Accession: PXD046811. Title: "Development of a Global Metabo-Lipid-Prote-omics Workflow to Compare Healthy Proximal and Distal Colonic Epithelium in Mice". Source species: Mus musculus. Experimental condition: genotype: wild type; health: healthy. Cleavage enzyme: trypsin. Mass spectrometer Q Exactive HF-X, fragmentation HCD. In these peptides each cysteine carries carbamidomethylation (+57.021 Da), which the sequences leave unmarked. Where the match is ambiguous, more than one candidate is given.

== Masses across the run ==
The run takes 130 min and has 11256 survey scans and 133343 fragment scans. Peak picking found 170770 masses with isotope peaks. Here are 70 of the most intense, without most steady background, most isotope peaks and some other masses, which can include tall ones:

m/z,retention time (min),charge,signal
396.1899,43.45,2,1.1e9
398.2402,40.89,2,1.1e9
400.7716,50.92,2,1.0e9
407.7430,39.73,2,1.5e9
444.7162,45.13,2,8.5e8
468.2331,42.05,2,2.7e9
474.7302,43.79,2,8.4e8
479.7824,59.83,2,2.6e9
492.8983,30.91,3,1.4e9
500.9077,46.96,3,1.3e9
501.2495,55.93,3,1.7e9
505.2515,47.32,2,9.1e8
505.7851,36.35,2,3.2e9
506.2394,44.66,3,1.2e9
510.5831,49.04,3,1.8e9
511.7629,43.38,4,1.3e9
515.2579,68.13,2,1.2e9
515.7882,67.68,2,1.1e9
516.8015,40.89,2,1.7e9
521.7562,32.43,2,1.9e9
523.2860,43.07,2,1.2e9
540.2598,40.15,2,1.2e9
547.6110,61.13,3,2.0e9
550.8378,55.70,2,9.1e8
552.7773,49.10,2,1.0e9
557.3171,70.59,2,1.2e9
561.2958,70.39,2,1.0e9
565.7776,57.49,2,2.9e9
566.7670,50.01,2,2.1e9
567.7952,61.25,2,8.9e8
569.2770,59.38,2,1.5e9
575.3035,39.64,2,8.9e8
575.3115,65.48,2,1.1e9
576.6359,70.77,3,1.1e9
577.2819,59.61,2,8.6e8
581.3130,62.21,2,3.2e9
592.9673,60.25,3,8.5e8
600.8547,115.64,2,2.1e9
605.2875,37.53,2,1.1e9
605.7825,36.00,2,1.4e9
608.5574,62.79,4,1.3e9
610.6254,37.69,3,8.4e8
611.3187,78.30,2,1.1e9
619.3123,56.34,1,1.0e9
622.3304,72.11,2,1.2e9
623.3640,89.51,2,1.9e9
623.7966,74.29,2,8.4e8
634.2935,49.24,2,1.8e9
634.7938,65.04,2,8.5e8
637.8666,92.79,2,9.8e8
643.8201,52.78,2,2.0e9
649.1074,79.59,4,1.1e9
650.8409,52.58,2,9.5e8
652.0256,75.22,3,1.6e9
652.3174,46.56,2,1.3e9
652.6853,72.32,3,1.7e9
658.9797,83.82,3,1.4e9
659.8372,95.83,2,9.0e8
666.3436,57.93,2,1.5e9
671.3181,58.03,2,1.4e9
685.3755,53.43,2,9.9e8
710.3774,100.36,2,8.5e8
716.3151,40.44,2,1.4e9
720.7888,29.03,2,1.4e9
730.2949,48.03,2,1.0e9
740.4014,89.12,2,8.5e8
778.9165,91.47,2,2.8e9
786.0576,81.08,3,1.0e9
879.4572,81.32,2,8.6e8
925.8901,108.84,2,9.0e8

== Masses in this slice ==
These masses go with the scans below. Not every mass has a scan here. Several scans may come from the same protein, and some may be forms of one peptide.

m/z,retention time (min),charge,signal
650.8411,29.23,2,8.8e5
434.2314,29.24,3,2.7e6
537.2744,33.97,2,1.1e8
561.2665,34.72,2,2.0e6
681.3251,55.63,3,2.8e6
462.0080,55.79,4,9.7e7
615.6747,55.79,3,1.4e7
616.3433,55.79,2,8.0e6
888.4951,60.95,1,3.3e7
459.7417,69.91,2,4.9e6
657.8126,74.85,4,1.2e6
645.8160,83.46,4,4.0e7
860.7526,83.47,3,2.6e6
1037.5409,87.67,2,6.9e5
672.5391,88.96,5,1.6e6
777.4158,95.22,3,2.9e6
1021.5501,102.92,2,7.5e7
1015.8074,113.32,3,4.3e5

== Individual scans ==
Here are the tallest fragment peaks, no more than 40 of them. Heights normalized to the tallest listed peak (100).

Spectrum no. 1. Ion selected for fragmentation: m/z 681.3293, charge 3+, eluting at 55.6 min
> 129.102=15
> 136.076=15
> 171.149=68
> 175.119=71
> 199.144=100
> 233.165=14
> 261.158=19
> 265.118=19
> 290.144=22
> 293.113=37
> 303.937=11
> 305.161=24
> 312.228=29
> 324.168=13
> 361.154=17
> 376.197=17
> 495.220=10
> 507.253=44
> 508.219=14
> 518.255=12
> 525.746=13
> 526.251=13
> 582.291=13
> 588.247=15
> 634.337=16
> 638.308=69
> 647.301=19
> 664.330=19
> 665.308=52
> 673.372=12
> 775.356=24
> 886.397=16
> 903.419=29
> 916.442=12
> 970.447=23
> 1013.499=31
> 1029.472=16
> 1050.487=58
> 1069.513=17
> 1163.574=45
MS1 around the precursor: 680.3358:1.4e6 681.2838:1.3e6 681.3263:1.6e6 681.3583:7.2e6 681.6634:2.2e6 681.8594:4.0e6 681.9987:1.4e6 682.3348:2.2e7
Assignments: 175.119: y1 +R, 916.442: y9, 1013.499: y10 +P, 507.253: y10^2, 1029.472: b9
Best candidate: GW[Dioxidation]LRDPNASPGDAGEQAIR
Match confidence: less likely

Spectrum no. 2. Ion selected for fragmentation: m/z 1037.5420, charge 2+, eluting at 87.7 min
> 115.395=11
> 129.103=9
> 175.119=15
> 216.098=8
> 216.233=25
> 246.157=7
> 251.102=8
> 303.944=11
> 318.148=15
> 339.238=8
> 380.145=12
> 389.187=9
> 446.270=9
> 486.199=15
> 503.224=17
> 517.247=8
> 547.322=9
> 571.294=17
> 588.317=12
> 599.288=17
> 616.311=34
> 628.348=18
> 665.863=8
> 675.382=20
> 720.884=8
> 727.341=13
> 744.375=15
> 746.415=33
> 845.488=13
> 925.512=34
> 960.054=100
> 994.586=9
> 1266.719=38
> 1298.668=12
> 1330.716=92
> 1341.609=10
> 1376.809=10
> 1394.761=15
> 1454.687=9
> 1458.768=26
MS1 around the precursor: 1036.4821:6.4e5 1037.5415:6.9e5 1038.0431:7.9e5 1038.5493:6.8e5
Assignments: 175.119: y1 +R, 246.157: y2 +A, 446.270: y4 +SI, 547.322: y5 +T, 675.382: y7 +GA, 746.415: y8 +A, 845.488: y9 +V, 1330.716: y13, 665.863: y13^2, 1458.768: y14 +Q, 318.148: b3 +VAM[Oxidation], 389.187: b4 +A, 503.224: b5 +N, 616.311: b6 +I, 744.375: b7 +Q, 1266.719: y13-CH4SO, 720.884: y14-H2O^2, 486.199: b5-NH3, 599.288: b6-NH3, 727.341: b7-NH3, 588.317: a6
Best candidate: VAM[Oxidation]ANIQPQM[Oxidation]LVAGATSIAR
Match confidence: almost certain

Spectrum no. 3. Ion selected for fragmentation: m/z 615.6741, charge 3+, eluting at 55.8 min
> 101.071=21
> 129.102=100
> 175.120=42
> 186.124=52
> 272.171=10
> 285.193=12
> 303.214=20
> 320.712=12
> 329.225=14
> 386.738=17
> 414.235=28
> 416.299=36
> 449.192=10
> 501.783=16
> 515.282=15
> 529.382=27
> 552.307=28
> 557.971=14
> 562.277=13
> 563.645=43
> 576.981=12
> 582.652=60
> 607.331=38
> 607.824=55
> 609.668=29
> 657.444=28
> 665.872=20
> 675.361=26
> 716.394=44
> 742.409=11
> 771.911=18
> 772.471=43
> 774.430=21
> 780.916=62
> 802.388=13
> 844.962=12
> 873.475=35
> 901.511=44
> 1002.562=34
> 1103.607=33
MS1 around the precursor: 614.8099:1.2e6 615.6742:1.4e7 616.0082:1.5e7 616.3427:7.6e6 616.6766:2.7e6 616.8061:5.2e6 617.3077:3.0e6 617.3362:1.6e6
Assignments: 175.120: y1 +R, 303.214: y2 +K, 416.299: y3 +L, 529.382: y4 +I, 657.444: y5 +Q, 329.225: y5^2, 772.471: y6 +D, 386.738: y6^2, 901.511: y7 +E, 1002.562: y8 +T, 501.783: y8^2, 1103.607: y9 +T, 552.307: y9^2, 665.872: y11^2 +VQ, 716.394: y12^2 +T, 780.916: y13^2 +E, 844.962: y14^2 +K, 563.645: y14^3, 873.475: y15^2 +G, 582.652: y15^3, 285.193: b3 +VGK, 414.235: b4 +E, 515.282: b5 +T, 742.409: b7 +VQ, 771.911: b14^2, 320.712: y5-NH3^2, 607.331: y10-H2O^2, 607.824: y10-NH3^2, 129.102: a2, 609.668: parent-H2O^3, 186.124: internal-GK, 101.071: imm Q
Best candidate: VGKETVQTTEDQILKR
Match confidence: almost certain

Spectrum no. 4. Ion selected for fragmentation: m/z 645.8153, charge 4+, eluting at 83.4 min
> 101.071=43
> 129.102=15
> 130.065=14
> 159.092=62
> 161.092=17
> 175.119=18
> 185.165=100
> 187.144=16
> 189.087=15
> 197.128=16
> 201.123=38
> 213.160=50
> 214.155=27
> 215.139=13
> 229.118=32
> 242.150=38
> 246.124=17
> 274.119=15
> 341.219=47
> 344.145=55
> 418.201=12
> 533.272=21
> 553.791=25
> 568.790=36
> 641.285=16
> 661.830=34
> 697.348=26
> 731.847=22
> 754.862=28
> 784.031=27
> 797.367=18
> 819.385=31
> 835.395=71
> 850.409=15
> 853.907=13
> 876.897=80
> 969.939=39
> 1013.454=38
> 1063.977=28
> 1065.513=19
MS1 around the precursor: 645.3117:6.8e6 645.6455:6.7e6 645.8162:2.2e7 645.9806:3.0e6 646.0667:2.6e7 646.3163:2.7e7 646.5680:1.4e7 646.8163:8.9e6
Assignments: 175.119: y1 +R, 850.409: y7, 533.272: y9^2 +SK, 568.790: y10^2 +A, 661.830: y11^2 +W, 697.348: y12^2 +A, 754.862: y13^2 +D, 819.385: y14^2 +E, 876.897: y15^2 +D, 969.939: y16^2 +W, 1013.454: y17^2 +S, 1063.977: y18^2 +T, 213.160: b2 +VL, 341.219: b3 +Q, 185.165: a2, 161.092: internal-TS-CO, 187.144: internal-LT-CO, 189.087: internal-TS, 197.128: internal-LT-H2O, 214.155: internal-LQ-CO, 215.139: internal-LT, 242.150: internal-LQ, 246.124: internal-SW-CO, 274.119: internal-SW, 101.071: imm Q, 159.092: imm W
Best candidate: VLQLTSWDEDAWASKDTEAMKR
Match confidence: almost certain

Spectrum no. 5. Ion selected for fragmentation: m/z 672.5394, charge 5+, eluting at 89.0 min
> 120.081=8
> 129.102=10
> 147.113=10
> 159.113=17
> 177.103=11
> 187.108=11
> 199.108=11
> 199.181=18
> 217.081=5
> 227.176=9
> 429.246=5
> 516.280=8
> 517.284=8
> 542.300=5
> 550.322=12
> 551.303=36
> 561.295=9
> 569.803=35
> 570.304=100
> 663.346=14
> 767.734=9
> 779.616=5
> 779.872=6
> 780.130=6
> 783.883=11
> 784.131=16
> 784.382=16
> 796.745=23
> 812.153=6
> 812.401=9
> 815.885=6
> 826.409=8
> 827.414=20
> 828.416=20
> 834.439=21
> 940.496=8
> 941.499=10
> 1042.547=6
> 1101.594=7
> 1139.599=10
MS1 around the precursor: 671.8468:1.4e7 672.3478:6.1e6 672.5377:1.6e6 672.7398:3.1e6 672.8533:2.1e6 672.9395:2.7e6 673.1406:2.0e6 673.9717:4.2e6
Assignments: 147.113: y1 +K, 227.176: b2 +IL, 129.102: y1-H2O, 199.181: a2, 120.081: imm F
Best candidate: ILLRNPGNQAAYEHFETMKNQWIDNVEK
Match confidence: about even
Probable second peptide in the scan: GFPTIYFSPANK, charge 2, m/z 671.35; its peaks: 429.246: y4, 516.280: b5, 663.346: y6, 826.409: b7

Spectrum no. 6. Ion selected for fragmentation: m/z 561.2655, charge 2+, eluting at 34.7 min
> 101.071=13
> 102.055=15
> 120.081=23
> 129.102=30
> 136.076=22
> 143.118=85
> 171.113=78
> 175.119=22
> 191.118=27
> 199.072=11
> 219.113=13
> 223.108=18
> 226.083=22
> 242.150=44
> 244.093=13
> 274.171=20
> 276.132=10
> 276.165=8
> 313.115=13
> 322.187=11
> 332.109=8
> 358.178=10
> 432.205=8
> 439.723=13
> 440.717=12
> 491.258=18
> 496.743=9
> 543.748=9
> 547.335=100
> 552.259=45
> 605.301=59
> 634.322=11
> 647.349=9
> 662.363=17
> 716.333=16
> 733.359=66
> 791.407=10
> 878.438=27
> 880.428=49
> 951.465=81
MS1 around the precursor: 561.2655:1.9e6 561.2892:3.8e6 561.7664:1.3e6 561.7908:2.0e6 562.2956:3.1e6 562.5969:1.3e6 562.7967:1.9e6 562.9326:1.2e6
Assignments: 175.119: y1 +R, 322.187: y2 +F, 547.335: y4 +PK, 274.171: y4^2, 662.363: y5 +D, 791.407: y6 +E, 878.438: y7 +S, 439.723: y7^2, 496.743: y8^2 +N, 244.093: b2 +EN, 226.083: b2-H2O, 313.115: b3-H2O, 102.055: a1, 552.259: parent-H2O^2, 332.109: internal-SED, 120.081: imm F
Best candidate: ENSEDPKFR
Match confidence: almost certain

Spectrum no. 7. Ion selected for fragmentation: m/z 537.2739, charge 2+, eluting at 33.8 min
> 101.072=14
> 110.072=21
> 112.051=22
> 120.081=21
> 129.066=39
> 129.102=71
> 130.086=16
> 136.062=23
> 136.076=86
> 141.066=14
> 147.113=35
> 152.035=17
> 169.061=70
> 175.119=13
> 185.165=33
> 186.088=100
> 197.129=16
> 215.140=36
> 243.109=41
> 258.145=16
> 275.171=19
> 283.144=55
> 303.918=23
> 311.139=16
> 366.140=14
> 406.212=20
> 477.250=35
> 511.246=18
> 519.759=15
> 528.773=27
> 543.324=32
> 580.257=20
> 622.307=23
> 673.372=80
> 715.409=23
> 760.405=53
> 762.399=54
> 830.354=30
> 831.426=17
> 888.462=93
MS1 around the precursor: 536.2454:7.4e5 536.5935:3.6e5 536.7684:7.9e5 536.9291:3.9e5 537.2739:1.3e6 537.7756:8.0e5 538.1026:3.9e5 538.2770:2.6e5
Assignments: 147.113: y1 +K, 275.171: y2 +Q, 406.212: y3 +M, 477.250: y4 +A, 673.372: y6 +PV, 760.405: y7 +S, 888.462: y9 +GA, 186.088: b2 +GQ, 243.109: b3 +G, 129.102: y1-H2O, 130.086: y1-NH3, 258.145: y2-NH3, 169.061: b2-NH3, 129.066: internal-GA, 197.129: internal-PV, 101.072: imm Q
Best candidate: GQGASPVAMQK
Match confidence: almost certain

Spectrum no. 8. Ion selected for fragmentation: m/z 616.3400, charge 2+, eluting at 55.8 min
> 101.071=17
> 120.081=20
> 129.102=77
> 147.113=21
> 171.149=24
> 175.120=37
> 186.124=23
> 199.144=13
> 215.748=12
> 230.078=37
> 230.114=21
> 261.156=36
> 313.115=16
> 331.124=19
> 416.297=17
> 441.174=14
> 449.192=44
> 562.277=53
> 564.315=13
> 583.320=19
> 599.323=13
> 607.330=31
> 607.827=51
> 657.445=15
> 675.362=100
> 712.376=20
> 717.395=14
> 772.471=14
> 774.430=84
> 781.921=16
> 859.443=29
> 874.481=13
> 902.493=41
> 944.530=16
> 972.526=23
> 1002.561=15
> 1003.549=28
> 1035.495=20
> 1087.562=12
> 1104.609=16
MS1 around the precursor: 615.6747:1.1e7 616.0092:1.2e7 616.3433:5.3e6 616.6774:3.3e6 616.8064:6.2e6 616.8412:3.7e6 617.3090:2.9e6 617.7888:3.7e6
Compared with scan 3, this peptide measures about 613.34 Da lighter. Shared peaks include scan 3's y1, y3, y5, y6 and y8.
Assignments: 175.120: y1 +R, 416.297: y3 +LK, 657.445: y5 +QI, 772.471: y6 +D, 1002.561: y8 +TE, 230.114: b2 +QT, 101.071: a1, 607.330: parent-H2O^2, 607.827: parent-NH3^2
Best candidate: QTTEDQILKR
Match confidence: more likely than not

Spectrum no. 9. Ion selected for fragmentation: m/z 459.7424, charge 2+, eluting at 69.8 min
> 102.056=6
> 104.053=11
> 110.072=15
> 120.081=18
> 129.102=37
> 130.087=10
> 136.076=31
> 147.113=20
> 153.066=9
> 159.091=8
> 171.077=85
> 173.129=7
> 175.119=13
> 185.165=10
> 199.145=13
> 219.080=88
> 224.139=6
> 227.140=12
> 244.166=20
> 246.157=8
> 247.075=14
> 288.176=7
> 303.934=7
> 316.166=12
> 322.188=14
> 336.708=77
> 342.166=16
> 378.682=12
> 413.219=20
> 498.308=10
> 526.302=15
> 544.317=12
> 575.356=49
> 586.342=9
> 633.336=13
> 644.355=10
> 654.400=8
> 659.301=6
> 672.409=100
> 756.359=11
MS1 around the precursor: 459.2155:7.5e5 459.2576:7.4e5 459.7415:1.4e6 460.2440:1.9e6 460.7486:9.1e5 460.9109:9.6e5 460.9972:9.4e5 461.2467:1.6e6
Assignments: 147.113: y1 +K, 575.356: y5, 672.409: y6 +P, 336.708: y6^2, 247.075: b2 +DM, 129.102: y1-H2O, 130.087: y1-NH3, 219.080: a2, 316.166: internal-PAF, 413.219: internal-PPAF, 526.302: internal-PPAFI, 104.053: imm M, 120.081: imm F
Best candidate: DMPPAFIK
Match confidence: highly likely

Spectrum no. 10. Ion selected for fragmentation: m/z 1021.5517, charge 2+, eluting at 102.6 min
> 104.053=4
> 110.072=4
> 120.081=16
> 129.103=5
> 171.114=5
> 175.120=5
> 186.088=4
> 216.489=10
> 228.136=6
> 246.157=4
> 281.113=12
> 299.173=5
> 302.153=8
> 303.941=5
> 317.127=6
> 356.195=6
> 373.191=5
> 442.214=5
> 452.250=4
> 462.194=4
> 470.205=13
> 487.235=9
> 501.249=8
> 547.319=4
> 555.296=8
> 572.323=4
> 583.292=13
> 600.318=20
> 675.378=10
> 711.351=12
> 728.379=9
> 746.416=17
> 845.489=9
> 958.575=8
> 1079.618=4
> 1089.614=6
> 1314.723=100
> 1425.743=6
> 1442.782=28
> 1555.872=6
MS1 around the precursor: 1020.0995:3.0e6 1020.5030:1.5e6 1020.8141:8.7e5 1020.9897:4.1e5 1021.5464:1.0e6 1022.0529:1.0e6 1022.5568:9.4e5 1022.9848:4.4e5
Against scan 2, the neutral mass is about 31.98 Da lighter. Shared peaks include scan 2's y1, y2, y5, y7, y8 and y9.
Assignments: 175.120: y1 +R, 246.157: y2 +A, 547.319: y5 +TSI, 675.378: y7 +GA, 746.416: y8 +A, 845.489: y9 +V, 958.575: y10 +L, 1089.614: y11 +M, 1314.723: y13 +PQ, 1442.782: y14 +Q, 1555.872: y15 +I, 171.114: b2 +VA, 302.153: b3 +M, 373.191: b4 +A, 487.235: b5 +N, 600.318: b6 +I, 728.379: b7 +Q, 1425.743: y14-NH3, 470.205: b5-NH3, 583.292: b6-NH3, 711.351: b7-NH3, 572.323: a6, 186.088: internal-AN, 228.136: internal-NI, 299.173: internal-ANI, 317.127: internal-MAN, 356.195: internal-NIQ, 104.053: imm M
Best candidate: VAMANIQPQMLVAGATSIAR
Match confidence: almost certain

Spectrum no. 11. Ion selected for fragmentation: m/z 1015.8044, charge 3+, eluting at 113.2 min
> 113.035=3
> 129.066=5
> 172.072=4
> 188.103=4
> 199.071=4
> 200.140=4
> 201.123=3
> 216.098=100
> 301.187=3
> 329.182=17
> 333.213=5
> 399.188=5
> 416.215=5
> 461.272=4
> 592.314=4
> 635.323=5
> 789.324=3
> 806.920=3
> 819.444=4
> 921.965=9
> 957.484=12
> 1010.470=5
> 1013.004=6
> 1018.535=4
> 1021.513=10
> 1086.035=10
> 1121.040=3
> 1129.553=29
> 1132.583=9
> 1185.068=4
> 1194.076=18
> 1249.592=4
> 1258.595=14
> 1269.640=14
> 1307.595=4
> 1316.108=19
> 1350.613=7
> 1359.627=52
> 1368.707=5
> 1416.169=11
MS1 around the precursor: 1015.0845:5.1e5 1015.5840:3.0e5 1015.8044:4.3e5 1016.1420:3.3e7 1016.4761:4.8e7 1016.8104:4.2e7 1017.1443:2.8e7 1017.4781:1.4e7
Assignments: none
Best candidate: no reliable match

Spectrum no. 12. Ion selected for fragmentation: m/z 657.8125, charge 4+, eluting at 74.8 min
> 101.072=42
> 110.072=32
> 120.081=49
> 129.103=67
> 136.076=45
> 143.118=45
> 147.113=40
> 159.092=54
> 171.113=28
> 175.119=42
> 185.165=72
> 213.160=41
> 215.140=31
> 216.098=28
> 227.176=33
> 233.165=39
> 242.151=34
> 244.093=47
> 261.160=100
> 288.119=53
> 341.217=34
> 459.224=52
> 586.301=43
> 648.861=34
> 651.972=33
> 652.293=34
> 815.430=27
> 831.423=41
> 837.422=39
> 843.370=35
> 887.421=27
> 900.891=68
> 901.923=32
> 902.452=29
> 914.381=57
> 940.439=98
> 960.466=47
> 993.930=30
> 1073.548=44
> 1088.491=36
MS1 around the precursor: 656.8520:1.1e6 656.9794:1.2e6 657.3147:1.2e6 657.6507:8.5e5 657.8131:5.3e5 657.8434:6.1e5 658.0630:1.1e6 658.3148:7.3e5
Assignments: 175.119: y1 +R, 843.370: y14^2, 900.891: y15^2 +D, 993.930: y16^2 +W, 213.160: b2 +VL, 341.217: b3 +Q, 185.165: a2, 101.072: imm Q, 159.092: imm W
Best candidate: VLQLTSWDEDAW[Dioxidation]ASKDTEAM[Oxidation]KR
Match confidence: less likely

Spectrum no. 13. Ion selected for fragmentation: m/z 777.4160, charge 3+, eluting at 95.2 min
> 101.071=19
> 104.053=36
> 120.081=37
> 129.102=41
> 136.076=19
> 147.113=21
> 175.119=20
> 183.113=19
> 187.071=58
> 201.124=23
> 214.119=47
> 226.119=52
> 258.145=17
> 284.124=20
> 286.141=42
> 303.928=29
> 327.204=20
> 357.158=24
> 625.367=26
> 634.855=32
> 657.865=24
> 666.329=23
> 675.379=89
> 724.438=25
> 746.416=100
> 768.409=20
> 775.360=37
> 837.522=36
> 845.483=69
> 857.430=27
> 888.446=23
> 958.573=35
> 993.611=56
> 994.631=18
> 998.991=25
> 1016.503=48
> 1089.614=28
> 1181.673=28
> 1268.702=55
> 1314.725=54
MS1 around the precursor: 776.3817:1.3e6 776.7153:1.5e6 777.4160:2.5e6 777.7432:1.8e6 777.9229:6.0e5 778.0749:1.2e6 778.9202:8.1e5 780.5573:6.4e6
Against scan 10, the neutral mass is about 288.14 Da heavier. The peaks in common include scan 10's y1, y7, y8, y9, y10, y11 and y13. Moved by the same mass: that scan's b5 to 775.360 (b7 here), b6 to 888.446 (b8 here), b7 to 1016.503 (b9 here).
Assignments: 175.119: y1 +R, 675.379: y7, 746.416: y8 +A, 845.483: y9 +V, 958.573: y10 +L, 1089.614: y11 +M, 1314.725: y13 +PQ, 657.865: y13^2, 775.360: b7, 888.446: b8 +I, 1016.503: b9 +Q, 357.158: internal-PQM, 101.071: imm Q, 104.053: imm M
Best candidate: CKVAMANIQPQMLVAGATSIAR
Match confidence: highly likely

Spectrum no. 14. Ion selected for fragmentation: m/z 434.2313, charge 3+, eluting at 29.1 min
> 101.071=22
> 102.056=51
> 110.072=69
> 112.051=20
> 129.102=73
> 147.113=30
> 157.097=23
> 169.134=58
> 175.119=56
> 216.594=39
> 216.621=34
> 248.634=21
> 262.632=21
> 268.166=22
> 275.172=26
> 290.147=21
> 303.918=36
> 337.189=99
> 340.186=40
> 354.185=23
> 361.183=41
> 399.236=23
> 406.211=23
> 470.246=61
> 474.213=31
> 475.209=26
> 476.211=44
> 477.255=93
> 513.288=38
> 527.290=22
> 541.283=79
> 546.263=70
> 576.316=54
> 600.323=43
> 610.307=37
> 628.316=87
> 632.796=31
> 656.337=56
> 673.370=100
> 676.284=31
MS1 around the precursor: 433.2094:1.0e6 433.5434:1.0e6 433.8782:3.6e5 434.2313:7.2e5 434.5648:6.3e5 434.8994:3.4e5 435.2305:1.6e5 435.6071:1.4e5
Compared with scan 7, this peptide measures about 227.14 Da heavier. The peaks in common include scan 7's y1, y2, y3 and y6. Shifted by that mass: that scan's b3 to 470.246 (b5 here).
Assignments: 147.113: y1 +K, 275.172: y2 +Q, 406.211: y3 +M, 576.316: y5 +VA, 673.370: y6 +P, 337.189: y6^2, 470.246: b5, 541.283: b6 +A, 628.316: b7 +S, 129.102: y1-H2O, 656.337: y6-NH3, 262.632: b6-NH3^2, 610.307: b7-H2O, 354.185: b8-H2O^2, 513.288: a6, 600.323: a7, 268.166: internal-PVA, 101.071: imm Q
Best candidate: ARGQGASPVAMQK
Match confidence: almost certain

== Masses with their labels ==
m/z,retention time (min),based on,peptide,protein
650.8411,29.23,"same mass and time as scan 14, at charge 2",ARGQGASPVAMQK,Vcl
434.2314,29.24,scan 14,ARGQGASPVAMQK,Vcl
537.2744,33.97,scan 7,GQGASPVAMQK,Vcl
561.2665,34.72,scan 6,ENSEDPKFR,Vcl
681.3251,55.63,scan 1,GW[Dioxidation]LRDPNASPGDAGEQAIR (only a guess),"Vcl, if the peptide is right"
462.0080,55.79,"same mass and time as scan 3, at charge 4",VGKETVQTTEDQILKR,Vcl
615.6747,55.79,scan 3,VGKETVQTTEDQILKR,Vcl
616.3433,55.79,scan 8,QTTEDQILKR (uncertain),"Vcl, if the peptide is right"
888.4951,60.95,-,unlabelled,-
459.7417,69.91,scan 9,DMPPAFIK,Vcl
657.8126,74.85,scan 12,VLQLTSWDEDAW[Dioxidation]ASKDTEAM[Oxidation]KR (only a guess),"Vcl, if the peptide is right"
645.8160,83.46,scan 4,VLQLTSWDEDAWASKDTEAMKR,Vcl
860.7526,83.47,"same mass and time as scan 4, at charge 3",VLQLTSWDEDAWASKDTEAMKR,Vcl
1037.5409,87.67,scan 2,VAM[Oxidation]ANIQPQM[Oxidation]LVAGATSIAR,Vcl
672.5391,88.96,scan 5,ILLRNPGNQAAYEHFETMKNQWIDNVEK (uncertain),"Vcl, if the peptide is right"
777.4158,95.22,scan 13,CKVAMANIQPQMLVAGATSIAR,Vcl
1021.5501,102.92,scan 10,VAMANIQPQMLVAGATSIAR,Vcl
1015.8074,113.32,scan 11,unlabelled,-

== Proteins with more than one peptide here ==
- Scans 2, 3, 4, 6, 7, 9, 10, 13 and 14: 8 peptides of Vinculin (Vcl, Q64727). These scans cover residues 57-80, 247-268, 340-352, 737-758 and 772-780 of its 1066 residues. Scans 1, 5, 8 and 12 may belong here too.